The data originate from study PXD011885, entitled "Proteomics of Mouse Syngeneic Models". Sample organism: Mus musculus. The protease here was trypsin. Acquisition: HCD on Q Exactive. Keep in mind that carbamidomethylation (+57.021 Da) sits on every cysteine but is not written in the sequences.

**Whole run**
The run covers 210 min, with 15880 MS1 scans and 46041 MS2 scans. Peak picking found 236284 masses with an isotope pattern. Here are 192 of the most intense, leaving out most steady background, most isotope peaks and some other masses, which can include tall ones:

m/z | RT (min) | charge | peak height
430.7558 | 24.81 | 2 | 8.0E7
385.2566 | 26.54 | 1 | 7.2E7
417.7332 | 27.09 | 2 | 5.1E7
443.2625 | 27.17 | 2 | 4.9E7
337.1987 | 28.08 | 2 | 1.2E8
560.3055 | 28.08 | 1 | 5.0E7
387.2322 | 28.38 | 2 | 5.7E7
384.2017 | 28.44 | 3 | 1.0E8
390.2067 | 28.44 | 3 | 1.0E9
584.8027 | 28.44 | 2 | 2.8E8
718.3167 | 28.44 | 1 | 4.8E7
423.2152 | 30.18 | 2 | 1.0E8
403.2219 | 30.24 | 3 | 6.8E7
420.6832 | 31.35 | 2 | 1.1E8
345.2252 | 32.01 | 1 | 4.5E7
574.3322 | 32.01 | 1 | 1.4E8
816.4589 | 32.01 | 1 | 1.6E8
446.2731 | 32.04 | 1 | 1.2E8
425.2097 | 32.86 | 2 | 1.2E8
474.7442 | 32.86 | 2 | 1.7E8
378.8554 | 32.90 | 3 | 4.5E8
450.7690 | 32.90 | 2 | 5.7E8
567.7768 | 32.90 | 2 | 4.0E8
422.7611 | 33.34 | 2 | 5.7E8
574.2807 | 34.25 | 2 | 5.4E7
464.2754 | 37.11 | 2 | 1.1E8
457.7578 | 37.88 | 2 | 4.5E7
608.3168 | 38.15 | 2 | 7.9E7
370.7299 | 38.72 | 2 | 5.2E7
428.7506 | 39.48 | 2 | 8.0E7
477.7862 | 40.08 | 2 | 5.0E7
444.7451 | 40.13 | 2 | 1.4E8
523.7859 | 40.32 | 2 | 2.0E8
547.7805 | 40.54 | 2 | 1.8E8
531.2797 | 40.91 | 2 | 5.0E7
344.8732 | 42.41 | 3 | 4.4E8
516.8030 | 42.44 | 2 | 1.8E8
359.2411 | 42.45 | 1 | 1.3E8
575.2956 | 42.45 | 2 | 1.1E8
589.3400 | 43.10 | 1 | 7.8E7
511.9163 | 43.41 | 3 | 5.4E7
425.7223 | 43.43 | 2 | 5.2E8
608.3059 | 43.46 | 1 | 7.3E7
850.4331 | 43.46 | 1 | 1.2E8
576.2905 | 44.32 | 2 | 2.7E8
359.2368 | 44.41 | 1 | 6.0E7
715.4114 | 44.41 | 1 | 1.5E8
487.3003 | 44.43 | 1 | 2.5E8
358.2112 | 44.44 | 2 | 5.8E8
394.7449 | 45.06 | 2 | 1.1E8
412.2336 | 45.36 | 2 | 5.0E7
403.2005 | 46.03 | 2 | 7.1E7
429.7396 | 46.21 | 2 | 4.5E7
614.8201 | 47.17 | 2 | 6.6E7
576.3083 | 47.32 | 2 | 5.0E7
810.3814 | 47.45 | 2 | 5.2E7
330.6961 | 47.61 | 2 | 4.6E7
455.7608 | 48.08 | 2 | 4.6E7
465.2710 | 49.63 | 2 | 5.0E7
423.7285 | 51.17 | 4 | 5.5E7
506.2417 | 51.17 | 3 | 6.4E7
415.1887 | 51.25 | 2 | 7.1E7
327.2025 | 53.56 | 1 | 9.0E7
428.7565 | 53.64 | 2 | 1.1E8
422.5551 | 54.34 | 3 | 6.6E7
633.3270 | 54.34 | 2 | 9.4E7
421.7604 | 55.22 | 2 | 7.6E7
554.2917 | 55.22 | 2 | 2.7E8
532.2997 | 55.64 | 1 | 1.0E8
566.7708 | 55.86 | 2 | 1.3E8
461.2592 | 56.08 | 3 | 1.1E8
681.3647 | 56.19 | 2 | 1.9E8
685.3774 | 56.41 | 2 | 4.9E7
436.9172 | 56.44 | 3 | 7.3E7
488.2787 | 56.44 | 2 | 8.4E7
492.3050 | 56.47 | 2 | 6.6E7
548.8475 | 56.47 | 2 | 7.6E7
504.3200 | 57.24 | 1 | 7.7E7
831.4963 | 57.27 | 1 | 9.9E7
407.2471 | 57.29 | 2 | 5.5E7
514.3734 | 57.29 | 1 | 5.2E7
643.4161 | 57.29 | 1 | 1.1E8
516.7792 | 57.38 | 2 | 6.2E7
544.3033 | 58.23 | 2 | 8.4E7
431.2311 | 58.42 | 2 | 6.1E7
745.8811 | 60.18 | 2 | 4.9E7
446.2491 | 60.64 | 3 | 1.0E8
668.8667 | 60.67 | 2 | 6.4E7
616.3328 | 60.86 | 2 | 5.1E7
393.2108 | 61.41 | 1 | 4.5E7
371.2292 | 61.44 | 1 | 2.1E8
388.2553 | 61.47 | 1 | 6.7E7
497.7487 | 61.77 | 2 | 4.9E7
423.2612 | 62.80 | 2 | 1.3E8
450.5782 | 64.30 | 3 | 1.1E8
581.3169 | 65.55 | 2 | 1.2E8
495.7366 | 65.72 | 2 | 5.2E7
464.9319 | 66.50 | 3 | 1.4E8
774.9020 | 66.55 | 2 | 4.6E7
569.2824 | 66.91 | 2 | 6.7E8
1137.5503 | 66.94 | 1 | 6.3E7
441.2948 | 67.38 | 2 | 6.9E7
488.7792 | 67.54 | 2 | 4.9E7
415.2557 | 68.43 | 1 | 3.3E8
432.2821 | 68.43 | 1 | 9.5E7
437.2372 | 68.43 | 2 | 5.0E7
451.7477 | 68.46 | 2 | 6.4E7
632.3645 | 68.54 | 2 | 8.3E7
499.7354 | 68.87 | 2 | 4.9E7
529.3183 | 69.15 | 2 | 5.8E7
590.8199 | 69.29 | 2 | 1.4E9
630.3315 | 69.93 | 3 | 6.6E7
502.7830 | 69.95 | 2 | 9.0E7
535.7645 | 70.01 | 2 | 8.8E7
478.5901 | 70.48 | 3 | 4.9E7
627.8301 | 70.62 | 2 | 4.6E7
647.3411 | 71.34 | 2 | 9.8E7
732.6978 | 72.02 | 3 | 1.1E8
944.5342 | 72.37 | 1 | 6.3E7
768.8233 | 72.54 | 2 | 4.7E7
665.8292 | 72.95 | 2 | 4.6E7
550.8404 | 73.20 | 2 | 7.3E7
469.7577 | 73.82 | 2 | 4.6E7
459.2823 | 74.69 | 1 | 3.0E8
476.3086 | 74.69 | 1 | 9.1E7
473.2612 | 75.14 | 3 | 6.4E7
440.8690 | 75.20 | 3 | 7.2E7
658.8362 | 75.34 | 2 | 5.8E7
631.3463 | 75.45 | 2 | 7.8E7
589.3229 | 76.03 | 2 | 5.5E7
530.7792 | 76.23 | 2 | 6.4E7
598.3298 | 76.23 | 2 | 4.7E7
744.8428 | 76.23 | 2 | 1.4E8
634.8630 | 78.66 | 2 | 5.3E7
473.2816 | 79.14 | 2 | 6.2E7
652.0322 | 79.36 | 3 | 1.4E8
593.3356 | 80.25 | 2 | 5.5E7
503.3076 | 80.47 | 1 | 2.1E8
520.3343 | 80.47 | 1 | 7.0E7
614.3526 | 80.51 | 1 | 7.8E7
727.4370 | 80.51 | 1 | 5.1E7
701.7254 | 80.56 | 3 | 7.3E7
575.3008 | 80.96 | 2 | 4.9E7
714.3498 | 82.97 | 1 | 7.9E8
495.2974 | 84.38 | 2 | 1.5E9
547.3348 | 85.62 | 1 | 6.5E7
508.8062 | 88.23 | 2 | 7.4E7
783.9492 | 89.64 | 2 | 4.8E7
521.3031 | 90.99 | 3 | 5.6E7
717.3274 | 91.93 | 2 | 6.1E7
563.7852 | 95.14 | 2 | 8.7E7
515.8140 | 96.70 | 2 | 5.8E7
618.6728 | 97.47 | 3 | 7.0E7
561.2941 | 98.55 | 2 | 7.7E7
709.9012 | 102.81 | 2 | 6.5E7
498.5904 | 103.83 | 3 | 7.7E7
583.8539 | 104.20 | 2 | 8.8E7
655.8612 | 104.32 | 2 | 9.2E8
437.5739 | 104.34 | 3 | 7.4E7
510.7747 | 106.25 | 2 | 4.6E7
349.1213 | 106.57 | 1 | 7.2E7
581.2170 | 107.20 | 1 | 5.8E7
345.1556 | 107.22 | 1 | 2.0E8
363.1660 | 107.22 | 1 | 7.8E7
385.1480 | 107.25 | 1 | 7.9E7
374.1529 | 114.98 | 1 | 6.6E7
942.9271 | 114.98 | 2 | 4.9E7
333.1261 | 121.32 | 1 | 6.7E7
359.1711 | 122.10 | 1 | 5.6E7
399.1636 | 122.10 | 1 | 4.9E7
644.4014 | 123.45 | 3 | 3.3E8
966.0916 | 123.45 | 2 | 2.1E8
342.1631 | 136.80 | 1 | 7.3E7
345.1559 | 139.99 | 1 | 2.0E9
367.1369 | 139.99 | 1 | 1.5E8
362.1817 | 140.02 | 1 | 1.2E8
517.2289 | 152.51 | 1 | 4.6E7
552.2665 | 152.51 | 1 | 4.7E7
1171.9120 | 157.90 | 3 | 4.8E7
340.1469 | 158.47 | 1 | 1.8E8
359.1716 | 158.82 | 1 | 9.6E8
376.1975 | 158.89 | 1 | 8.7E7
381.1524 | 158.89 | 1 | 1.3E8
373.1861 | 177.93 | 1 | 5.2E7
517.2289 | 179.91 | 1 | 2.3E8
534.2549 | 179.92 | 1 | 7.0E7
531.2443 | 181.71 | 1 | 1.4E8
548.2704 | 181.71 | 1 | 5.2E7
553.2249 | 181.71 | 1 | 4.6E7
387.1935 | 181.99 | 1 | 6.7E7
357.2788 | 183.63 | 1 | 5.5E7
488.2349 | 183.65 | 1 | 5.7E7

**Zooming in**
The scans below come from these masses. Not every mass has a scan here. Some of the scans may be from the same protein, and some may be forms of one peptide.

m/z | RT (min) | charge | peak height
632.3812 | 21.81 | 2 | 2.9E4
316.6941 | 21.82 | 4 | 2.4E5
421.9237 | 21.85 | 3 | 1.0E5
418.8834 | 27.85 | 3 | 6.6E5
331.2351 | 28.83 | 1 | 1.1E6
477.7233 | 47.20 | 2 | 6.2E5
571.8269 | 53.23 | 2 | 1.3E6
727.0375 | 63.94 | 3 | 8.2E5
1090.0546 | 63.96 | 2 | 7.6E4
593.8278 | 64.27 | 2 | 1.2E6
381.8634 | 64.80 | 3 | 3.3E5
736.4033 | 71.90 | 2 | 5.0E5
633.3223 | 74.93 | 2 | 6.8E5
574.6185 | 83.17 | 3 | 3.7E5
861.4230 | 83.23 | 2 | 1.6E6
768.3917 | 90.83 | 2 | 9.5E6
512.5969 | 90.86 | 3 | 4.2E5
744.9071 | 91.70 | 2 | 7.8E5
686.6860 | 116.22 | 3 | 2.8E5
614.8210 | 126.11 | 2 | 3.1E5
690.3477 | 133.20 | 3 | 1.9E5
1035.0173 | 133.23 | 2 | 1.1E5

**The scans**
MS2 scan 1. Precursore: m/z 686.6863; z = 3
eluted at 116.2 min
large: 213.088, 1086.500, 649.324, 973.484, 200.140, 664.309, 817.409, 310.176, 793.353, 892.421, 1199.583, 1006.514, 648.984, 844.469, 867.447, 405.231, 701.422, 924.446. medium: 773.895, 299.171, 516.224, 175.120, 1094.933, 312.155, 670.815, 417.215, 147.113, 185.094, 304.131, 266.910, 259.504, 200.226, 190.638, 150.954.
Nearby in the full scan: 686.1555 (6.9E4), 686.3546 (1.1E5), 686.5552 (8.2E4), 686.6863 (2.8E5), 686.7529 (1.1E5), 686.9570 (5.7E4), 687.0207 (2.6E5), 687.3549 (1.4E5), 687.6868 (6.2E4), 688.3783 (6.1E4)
Fragment matches:
* 175.120 = y1
* 312.155 = PDV internal
* 405.231 = y3
* 664.309 = y6
* 773.895 = y14^2+
* 793.353 = y7
* 817.409 = y15^2+
* 892.421 = y8
* 924.446 = y17^2+
* 1086.500 = y10
* 1199.583 = y11
Suggested sequence: IPDVSSFLLGHVEGSDMVR
Match confidence: very high
Other contenders: none in contention

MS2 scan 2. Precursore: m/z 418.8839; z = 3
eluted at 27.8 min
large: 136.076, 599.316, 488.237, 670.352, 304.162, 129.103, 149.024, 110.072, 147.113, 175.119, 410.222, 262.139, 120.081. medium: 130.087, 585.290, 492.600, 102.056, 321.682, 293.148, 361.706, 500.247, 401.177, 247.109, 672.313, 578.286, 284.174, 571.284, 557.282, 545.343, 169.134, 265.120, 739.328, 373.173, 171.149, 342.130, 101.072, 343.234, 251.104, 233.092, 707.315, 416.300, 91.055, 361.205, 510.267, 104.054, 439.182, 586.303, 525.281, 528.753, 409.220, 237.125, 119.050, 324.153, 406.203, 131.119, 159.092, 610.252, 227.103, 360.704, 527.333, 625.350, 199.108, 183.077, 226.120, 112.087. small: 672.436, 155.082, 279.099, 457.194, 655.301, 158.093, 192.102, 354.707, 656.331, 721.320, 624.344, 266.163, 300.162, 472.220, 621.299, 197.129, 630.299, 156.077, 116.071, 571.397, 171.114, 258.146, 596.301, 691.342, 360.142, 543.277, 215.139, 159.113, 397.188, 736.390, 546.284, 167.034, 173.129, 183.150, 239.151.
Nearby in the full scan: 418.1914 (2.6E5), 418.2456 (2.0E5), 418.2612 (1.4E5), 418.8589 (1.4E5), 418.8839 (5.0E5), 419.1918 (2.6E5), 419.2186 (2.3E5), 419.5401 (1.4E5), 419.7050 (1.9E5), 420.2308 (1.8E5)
Fragment matches:
* 102.056 = imm(E)
* 112.087 = imm(R-NH3)
* 129.103 = y1-H2O
* 130.087 = y1-NH3
* 147.113 = y1
* 171.149 = a2
* 262.139 = y2
* 293.148 = y5^2+
* 300.162 = b5^2+
* 342.130 = PED internal
* 373.173 = y3-H2O
* 401.177 = RED internal
* 439.182 = PPED internal
* 488.237 = y4
* 500.247 = VRED internal
* 528.753 = y9^2+
* 578.286 = y10^2+
* 585.290 = y5
* 599.316 = b5
* 656.331 = y6
* 670.352 = b6
Suggested sequence: VVREDAPPEDK
Match confidence: very high
Other contenders: none in contention

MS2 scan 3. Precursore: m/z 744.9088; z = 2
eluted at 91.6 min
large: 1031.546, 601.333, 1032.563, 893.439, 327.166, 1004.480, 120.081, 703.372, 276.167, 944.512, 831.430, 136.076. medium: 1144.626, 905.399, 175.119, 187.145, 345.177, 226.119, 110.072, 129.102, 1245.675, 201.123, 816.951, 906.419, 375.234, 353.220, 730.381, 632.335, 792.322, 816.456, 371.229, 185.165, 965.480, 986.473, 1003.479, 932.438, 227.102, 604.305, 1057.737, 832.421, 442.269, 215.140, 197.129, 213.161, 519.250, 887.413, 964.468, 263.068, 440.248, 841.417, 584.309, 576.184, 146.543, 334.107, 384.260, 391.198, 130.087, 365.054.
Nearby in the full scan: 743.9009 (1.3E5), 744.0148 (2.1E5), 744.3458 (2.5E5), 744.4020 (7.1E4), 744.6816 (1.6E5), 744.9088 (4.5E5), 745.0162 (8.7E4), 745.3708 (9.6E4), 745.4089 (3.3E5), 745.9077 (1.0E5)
Fragment matches:
* 175.119 = y1
* 226.119 = b3-H2O
* 276.167 = y2
* 327.166 = b4-H2O
* 345.177 = b4
* 391.198 = y3
* 440.248 = b5-H2O
* 519.250 = y4
* 632.335 = y5
* 703.372 = y6
* 831.430 = y7
* 944.512 = y8
* 1031.546 = y9
* 1144.626 = y10
* 1245.675 = y11
Suggested sequence: GSVTISLQALQDTR
Match confidence: very high
Other contenders: none in contention
Another precursor seems to contribute: FFDHSGTLVM[+15.9949]DAYEPEISR [z=3] - y3 375.234, y5 601.333, y7 893.439, y8 964.468, b9 1004.480

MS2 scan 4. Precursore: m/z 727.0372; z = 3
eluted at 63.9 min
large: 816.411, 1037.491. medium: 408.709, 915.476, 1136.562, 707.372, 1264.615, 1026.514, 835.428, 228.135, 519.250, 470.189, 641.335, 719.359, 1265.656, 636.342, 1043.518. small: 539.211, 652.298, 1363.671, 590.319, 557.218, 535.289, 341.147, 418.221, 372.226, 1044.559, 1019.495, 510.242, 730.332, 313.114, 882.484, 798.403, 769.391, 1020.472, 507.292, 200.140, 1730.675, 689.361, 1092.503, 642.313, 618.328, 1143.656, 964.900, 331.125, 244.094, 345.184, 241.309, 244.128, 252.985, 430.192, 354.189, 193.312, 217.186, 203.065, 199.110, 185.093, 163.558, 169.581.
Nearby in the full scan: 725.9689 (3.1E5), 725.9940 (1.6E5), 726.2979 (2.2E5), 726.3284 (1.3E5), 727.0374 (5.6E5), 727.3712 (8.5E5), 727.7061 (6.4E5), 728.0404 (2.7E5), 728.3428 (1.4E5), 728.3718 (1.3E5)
Fragment matches:
* 200.140 = VQ-CO internal
* 203.065 = SD internal
* 228.135 = VQ internal
* 244.094 = EN internal
* 244.128 = GSV internal
* 313.114 = QSD-H2O internal
* 331.125 = QSD internal
* 341.147 = PEN internal
* 345.184 = b7-H2O^2+
* 354.189 = b7^2+
* 372.226 = b4
* 408.709 = y7^2+
* 418.221 = b8^2+
* 430.192 = QSDV internal
* 470.189 = PENE internal
* 507.292 = a5
* 510.242 = b10-H2O^2+
* 519.250 = b10^2+
* 535.289 = b5
* 557.218 = PENES internal
* 590.319 = y5
* 618.328 = b6-H2O
* 636.342 = b6
* 689.361 = b7-H2O
* 707.372 = b7
* 719.359 = y6
* 798.403 = y7-H2O
* 816.411 = y7
* 835.428 = b8
* 915.476 = y8
* 1019.495 = b10-H2O
* 1020.472 = b10-NH3
* 1026.514 = y9-NH3
* 1037.491 = b10
* 1043.518 = y9
* 1136.562 = b11
* 1264.615 = b12
* 1363.671 = b13
Suggested sequence: KGSVYTAQSDVQVPENESIK
Match confidence: very high
Other contenders: none in contention

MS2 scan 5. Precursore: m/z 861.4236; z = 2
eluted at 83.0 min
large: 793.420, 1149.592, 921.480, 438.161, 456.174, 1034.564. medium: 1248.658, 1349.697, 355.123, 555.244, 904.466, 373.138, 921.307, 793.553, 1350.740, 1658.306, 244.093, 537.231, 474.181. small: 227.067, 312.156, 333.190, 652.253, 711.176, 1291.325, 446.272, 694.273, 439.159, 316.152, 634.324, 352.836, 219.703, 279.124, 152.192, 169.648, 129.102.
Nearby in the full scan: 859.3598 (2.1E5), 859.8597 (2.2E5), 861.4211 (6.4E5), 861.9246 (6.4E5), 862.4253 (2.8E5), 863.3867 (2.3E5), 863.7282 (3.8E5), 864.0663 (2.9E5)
Fragment matches:
* 227.067 = b2-H2O
* 244.093 = DQ internal
* 316.152 = TVD internal
* 333.190 = y3
* 355.123 = b3-H2O
* 373.138 = b3
* 446.272 = y4
* 456.174 = b4-H2O
* 474.181 = b4
* 555.244 = b5-H2O
* 793.420 = y7
* 921.480 = y8
* 1034.564 = y9
* 1149.592 = y10
* 1248.658 = y11
* 1349.697 = y12
Suggested sequence: EDQTVDIQPSYLTGR
Match confidence: very high
Other contenders: none in contention

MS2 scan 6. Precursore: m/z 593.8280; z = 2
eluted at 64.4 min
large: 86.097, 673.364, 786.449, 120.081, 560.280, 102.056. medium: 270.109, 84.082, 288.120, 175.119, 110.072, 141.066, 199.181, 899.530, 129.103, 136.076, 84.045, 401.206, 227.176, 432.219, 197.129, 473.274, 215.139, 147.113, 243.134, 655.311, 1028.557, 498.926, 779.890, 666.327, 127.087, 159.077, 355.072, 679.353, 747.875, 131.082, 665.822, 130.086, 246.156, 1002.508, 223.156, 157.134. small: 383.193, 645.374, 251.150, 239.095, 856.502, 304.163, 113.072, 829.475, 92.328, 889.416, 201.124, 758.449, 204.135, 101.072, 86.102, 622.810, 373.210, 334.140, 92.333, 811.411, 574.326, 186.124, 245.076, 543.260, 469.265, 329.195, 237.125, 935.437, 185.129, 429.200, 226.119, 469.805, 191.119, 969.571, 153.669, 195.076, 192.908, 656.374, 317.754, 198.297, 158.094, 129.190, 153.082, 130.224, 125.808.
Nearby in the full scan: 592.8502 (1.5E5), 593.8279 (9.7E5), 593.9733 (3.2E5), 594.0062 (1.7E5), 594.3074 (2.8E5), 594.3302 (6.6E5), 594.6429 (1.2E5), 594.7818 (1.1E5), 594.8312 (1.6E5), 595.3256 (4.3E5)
Fragment matches:
* 84.045 = imm(E-H2O)
* 86.097 = imm(L/I)
* 101.072 = imm(Q)
* 102.056 = imm(E)
* 131.082 = a2
* 141.066 = b2-H2O
* 158.094 = y1-NH3
* 159.077 = b2
* 175.119 = y1
* 199.181 = LL-CO internal
* 215.139 = EL-CO internal
* 227.176 = LL internal
* 243.134 = EL internal
* 270.109 = b3-H2O
* 288.120 = b3
* 304.163 = y2
* 373.210 = a4
* 383.193 = b4-H2O
* 401.206 = b4
* 432.219 = y3
* 543.260 = y4-NH3
* 560.280 = y4
* 673.364 = y5
* 786.449 = y6
* 899.530 = y7
Suggested sequence: GTELLLQQER
Match confidence: very high
Other contenders: none in contention

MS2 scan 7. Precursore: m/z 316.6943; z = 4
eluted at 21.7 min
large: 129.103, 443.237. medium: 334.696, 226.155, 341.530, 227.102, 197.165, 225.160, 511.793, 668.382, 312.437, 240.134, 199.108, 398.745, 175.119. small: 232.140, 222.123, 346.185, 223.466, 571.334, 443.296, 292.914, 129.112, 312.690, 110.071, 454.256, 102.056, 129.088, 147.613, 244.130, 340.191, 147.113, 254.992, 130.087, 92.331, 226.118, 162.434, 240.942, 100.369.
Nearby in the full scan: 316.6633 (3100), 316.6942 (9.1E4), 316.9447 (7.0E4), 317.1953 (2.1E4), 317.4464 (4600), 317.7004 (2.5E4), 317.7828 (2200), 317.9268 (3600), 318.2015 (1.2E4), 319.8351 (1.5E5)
Fragment matches:
* 102.056 = imm(E)
* 129.112 = imm(R)
* 175.119 = y1
* 199.108 = PE-CO internal
* 222.123 = y4^2+
* 223.466 = y6^3+
* 225.160 = b2-NH3
* 226.155 = KP internal
* 227.102 = PE internal
* 232.140 = y2
* 312.437 = parent-NH3^4+
* 312.690 = parent-NH3^4+ isotope
* 334.696 = y6^2+
* 341.530 = y9^3+
* 346.185 = y3
* 398.745 = y7^2+
* 443.237 = y4
* 454.256 = y8-H2O^2+
* 511.793 = y9^2+
* 571.334 = y5
* 668.382 = y6
Suggested sequence: KLPEKPKPNGR
Match confidence: very high
Other contenders: none in contention

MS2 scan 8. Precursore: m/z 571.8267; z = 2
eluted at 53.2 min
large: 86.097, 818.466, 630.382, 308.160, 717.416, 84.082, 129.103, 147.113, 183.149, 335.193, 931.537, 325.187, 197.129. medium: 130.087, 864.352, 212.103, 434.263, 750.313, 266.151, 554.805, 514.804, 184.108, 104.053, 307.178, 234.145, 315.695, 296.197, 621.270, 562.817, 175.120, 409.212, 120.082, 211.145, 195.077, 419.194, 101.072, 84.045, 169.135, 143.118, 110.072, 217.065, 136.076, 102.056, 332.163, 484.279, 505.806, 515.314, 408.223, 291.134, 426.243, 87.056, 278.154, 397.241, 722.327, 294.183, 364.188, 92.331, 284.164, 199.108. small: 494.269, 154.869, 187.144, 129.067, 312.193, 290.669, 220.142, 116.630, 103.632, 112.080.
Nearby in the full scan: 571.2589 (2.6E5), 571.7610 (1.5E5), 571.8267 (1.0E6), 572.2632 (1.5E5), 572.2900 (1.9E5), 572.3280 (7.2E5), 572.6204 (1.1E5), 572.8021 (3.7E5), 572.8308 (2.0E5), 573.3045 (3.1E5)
Fragment matches:
* 84.082 = imm(K-NH3)
* 86.097 = imm(L/I)
* 87.056 = a1
* 129.103 = y1-H2O
* 130.087 = y1-NH3
* 147.113 = y1
* 169.135 = PV-CO internal
* 183.149 = PI-CO internal
* 184.108 = a2
* 195.077 = b2-NH3
* 197.129 = PV internal
* 211.145 = PI internal
* 212.103 = b2
* 234.145 = y2
* 266.151 = SPV-H2O internal
* 284.164 = SPV internal
* 294.183 = PIT-H2O internal
* 296.197 = PVV internal
* 307.178 = b3-H2O
* 308.160 = b3-NH3
* 312.193 = PIT internal
* 315.695 = y6^2+
* 325.187 = b3
* 335.193 = y3
* 408.223 = b4-H2O
* 409.212 = b4-NH3
* 434.263 = y4
* 484.279 = PVVTS internal
* 514.804 = y10^2+
* 515.314 = y5-H2O
* 562.817 = parent-H2O^2+
* 630.382 = y6
* 717.416 = y7
* 818.466 = y8
Suggested sequence: NPITSPVVTSK
Match confidence: very high
Other contenders: none in contention

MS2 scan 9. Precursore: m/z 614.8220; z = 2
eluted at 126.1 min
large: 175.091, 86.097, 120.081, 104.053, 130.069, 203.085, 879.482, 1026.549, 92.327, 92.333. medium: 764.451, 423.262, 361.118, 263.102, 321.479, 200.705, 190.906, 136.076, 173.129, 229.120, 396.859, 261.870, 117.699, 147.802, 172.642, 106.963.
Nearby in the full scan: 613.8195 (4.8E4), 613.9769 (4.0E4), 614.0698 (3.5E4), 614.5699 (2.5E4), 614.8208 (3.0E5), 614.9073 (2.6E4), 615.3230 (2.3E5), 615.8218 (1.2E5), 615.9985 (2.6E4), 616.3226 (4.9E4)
Fragment matches:
* 86.097 = imm(L/I)
* 104.053 = imm(M)
* 120.081 = imm(F)
* 136.076 = imm(Y)
* 175.091 = a2
* 203.085 = b2
* 229.120 = DL internal
* 263.102 = FD internal
* 423.262 = y3
* 764.451 = y6
* 879.482 = y7
* 1026.549 = y8
Suggested sequence: MAFDLIDYLK
Match confidence: high
Other contenders: none in contention

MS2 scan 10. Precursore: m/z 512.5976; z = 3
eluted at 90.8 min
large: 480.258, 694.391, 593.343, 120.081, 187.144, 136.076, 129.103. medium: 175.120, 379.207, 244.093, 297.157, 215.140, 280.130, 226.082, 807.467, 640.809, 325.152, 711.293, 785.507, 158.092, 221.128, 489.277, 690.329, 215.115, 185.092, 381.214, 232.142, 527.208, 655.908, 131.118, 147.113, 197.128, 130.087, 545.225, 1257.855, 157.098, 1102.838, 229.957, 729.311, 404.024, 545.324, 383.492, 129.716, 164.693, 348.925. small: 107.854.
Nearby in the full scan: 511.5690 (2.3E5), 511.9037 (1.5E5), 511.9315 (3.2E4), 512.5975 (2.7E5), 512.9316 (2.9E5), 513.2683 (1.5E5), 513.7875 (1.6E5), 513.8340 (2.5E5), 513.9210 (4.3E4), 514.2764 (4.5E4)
Fragment matches:
* 120.081 = imm(F)
* 157.098 = PS-CO internal
* 158.092 = y1-NH3
* 175.120 = y1
* 185.092 = PS internal
* 187.144 = LT-CO internal
* 197.128 = LT-H2O internal
* 215.115 = y2-NH3
* 215.140 = LT internal
* 226.082 = b2-H2O
* 232.142 = y2
* 244.093 = b2
* 325.152 = b3-H2O
* 379.207 = y3
* 480.258 = y4
* 527.208 = b5-H2O
* 545.225 = b5
* 593.343 = y5
* 694.391 = y6
* 711.293 = b7-H2O
* 729.311 = b7
* 807.467 = y7
Suggested sequence: ENVSDPSLTITFGR
Match confidence: very high
Other contenders: none in contention

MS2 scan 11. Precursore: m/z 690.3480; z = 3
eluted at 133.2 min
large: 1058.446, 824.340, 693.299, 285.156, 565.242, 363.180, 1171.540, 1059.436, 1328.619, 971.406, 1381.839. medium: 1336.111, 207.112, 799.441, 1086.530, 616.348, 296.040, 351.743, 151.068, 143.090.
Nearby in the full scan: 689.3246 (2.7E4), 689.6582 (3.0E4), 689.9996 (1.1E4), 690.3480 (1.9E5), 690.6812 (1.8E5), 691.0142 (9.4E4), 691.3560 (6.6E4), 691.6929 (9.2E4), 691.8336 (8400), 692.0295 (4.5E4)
Fragment matches:
* 285.156 = b3
* 363.180 = y3
* 565.242 = y5
* 693.299 = y6
* 799.441 = b9
* 824.340 = y7
* 971.406 = y8
* 1058.446 = y9
* 1171.540 = y10
Suggested sequence: NGLLSSGIGVISFMQSDMGR
Match confidence: high
Other contenders: none in contention

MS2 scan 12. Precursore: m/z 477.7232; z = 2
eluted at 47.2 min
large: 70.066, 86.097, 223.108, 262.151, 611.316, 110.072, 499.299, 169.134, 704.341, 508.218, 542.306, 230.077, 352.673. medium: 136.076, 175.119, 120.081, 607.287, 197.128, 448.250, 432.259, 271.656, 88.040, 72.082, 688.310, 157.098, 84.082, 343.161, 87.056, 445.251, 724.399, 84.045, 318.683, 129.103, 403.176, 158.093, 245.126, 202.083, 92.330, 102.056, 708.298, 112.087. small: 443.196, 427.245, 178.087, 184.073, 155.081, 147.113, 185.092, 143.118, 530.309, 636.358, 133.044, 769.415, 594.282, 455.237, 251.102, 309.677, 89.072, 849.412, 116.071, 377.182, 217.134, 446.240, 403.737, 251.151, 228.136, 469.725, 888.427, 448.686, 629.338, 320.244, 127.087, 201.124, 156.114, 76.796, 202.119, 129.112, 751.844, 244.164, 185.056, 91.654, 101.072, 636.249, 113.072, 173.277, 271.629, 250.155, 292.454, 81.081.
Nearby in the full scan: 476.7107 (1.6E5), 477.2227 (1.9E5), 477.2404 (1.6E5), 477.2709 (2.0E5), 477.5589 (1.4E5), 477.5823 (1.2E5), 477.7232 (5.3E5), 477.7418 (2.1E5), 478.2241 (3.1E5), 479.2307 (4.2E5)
Fragment matches:
* 70.066 = imm(P)
* 72.082 = imm(V)
* 88.040 = imm(D)
* 112.087 = imm(R-NH3)
* 129.112 = imm(R)
* 136.076 = imm(Y)
* 158.093 = y1-NH3
* 175.119 = y1
* 223.108 = a2
* 245.126 = y2-NH3
* 251.102 = b2
* 262.151 = y2
* 352.673 = y6^2+
* 377.182 = y3
* 443.196 = PVMD internal
* 508.218 = y4
* 607.287 = y5
* 704.341 = y6
Suggested sequence: SYPVMDSR
Match confidence: very high
Other contenders: none in contention

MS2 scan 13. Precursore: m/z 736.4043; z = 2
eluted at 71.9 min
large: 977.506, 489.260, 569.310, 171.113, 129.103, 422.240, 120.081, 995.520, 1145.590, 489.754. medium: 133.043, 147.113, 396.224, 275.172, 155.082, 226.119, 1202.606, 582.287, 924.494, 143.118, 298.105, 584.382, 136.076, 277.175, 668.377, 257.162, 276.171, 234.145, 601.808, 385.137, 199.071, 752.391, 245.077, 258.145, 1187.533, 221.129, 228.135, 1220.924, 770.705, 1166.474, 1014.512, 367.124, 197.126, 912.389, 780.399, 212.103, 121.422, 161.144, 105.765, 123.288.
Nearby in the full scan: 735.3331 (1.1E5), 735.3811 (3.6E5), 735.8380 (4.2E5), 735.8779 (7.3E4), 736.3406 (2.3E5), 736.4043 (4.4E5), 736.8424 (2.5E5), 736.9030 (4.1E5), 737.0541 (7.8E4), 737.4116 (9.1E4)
Fragment matches:
* 120.081 = imm(F)
* 129.103 = y1-H2O
* 143.118 = a2
* 147.113 = y1
* 171.113 = b2
* 226.119 = GPA internal
* 228.135 = AVG internal
* 234.145 = y2
* 396.224 = PQAV internal
* 489.260 = y9^2+
* 582.287 = y5
* 601.808 = y12^2+
* 752.391 = y7
* 977.506 = y9
* 1145.590 = y11
* 1202.606 = y12
Suggested sequence: VAVGPAPQAVFSNSK
Match confidence: very high
Other contenders: none in contention
Another precursor seems to contribute: EDACAQQVFFQK [z=2] - b2 245.077, y2 275.172, y3 422.240, y4 569.310, y5 668.377, y7 924.494

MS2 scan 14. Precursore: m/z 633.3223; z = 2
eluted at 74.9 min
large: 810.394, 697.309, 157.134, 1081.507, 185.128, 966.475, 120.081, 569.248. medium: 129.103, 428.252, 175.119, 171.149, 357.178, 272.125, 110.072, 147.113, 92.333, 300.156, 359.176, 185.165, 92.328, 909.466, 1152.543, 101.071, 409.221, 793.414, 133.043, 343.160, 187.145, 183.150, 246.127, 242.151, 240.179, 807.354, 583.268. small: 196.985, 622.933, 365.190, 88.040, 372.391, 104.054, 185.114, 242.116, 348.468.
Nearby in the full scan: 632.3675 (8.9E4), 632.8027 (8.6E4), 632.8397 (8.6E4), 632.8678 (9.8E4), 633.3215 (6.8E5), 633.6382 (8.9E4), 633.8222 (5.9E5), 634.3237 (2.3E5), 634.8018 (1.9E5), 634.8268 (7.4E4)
Fragment matches:
* 88.040 = imm(D)
* 101.071 = imm(Q)
* 120.081 = imm(F)
* 133.043 = imm(C(cam))
* 157.134 = a2
* 175.119 = y1
* 185.128 = b2
* 242.151 = IQ internal
* 272.125 = DGV internal
* 300.156 = b3
* 343.160 = ADGV internal
* 357.178 = b4
* 409.221 = y3
* 569.248 = y4
* 697.309 = y5
* 810.394 = y6
* 909.466 = y7
* 966.475 = y8
* 1081.507 = y9
* 1152.543 = y10
Suggested sequence: LADGVIQCSFR
Match confidence: very high
Other contenders: none in contention

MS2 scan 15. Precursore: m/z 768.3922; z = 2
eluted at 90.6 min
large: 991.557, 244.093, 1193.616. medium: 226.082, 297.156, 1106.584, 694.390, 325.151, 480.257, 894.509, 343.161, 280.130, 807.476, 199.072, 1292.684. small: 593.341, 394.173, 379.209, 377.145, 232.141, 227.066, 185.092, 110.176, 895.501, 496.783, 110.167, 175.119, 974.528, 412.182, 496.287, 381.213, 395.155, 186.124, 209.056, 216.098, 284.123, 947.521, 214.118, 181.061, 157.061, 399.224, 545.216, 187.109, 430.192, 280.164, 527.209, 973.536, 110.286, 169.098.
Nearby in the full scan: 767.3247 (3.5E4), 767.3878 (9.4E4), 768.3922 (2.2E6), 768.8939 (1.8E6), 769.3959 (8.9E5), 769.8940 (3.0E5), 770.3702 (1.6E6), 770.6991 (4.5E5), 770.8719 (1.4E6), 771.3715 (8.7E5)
The same neutral mass as scan 10, at another charge and at about the same time. Shared peaks include that scan's b5, y1, y2, y3, y4, y5, y6 and y7.
Fragment matches:
* 169.098 = VS-H2O internal
* 175.119 = y1
* 185.092 = PS internal
* 186.124 = NV-CO internal
* 187.109 = VS internal
* 214.118 = NV internal
* 216.098 = a2
* 226.082 = b2-H2O
* 227.066 = b2-NH3
* 232.141 = y2
* 244.093 = b2
* 325.151 = b3-H2O
* 343.161 = b3
* 379.209 = y3
* 399.224 = PSLT internal
* 412.182 = b4-H2O
* 430.192 = b4
* 480.257 = y4
* 496.287 = y9^2+
* 527.209 = b5-H2O
* 545.216 = b5
* 593.341 = y5
* 694.390 = y6
* 807.476 = y7
* 894.509 = y8
* 974.528 = y9-NH3
* 991.557 = y9
* 1106.584 = y10
* 1193.616 = y11
* 1292.684 = y12
Suggested sequence: ENVSDPSLTITFGR
Match confidence: very high
Other contenders: none in contention

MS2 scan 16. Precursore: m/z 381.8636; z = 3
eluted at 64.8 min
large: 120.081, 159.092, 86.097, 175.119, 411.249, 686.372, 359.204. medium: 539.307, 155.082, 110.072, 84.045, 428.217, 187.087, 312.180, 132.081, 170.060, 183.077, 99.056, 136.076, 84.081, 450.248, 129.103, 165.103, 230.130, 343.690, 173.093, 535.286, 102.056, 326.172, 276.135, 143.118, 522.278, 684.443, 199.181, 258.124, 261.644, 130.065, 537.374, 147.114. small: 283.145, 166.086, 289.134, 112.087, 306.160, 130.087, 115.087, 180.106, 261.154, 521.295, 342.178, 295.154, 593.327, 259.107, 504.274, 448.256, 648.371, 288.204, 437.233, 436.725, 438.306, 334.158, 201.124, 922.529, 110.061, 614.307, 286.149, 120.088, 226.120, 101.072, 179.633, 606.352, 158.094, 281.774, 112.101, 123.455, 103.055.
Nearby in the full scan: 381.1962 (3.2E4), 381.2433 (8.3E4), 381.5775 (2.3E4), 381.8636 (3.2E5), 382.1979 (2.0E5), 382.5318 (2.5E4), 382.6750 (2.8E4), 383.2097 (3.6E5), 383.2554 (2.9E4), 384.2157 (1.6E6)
Fragment matches:
* 84.045 = imm(E-H2O)
* 101.072 = imm(Q)
* 102.056 = a1
* 110.072 = imm(H)
* 112.087 = imm(R-NH3)
* 120.081 = imm(F)
* 158.094 = y1-NH3
* 159.092 = imm(W)
* 173.093 = a2
* 175.119 = y1
* 183.077 = b2-H2O
* 230.130 = AW-CO internal
* 258.124 = AW internal
* 261.644 = y4-NH3^2+
* 276.135 = FQ internal
* 295.154 = y2-NH3
* 306.160 = WF-CO internal
* 312.180 = y2
* 334.158 = WF internal
* 343.690 = y5^2+
* 411.249 = y3
* 428.217 = y6-NH3^2+
* 436.725 = y6^2+
* 521.295 = y4-H2O
* 522.278 = y4-NH3
* 539.307 = y4
* 686.372 = y5
Suggested sequence: EAAWFQVHR
Match confidence: very high
Other contenders: none in contention

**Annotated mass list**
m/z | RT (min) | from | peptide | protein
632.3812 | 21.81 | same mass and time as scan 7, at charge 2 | KLPEKPKPNGR | Mtdh
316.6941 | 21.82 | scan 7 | KLPEKPKPNGR | Mtdh
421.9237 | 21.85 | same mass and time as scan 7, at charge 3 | KLPEKPKPNGR | Mtdh
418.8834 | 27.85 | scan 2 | VVREDAPPEDK | Cds2
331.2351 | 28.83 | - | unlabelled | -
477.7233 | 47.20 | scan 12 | SYPVMDSR | FRRS1
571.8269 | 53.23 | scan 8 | NPITSPVVTSK | Hmgcr
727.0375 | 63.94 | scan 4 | KGSVYTAQSDVQVPENESIK | F11r
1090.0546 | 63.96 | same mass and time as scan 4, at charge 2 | KGSVYTAQSDVQVPENESIK | F11r
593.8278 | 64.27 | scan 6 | GTELLLQQER | Lnpep
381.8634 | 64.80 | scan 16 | EAAWFQVHR | FRRS1
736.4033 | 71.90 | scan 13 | VAVGPAPQAVFSNSK | St6gal1
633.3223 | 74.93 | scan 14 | LADGVIQCSFR | FRRS1
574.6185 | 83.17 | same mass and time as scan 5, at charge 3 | EDQTVDIQPSYLTGR | FRRS1
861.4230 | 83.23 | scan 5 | EDQTVDIQPSYLTGR | FRRS1
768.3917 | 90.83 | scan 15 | ENVSDPSLTITFGR | Lamp1
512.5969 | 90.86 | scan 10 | ENVSDPSLTITFGR | Lamp1
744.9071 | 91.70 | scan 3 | GSVTISLQALQDTR | Lnpep
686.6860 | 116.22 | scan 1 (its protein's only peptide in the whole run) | IPDVSSFLLGHVEGSDMVR | Pomk (rests on one peptide)
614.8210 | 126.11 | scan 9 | MAFDLIDYLK | Lnpep
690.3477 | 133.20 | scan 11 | NGLLSSGIGVISFMQSDMGR | Tmem160
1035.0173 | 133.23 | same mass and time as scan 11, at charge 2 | NGLLSSGIGVISFMQSDMGR | Tmem160

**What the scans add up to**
- Scans 3, 6 and 9: 3 peptides of Leucyl-cystinyl aminopeptidase (Lnpep, Q8C129). These scans cover residues 192-205, 625-634 and 748-757 of its 1025 residues.
- Scans 5, 12, 14 and 16: 4 peptides of Ferric-chelate reductase 1 (FRRS1, Q8K385). These scans cover residues 264-286, 296-306 and 407-415 of its 592 residues.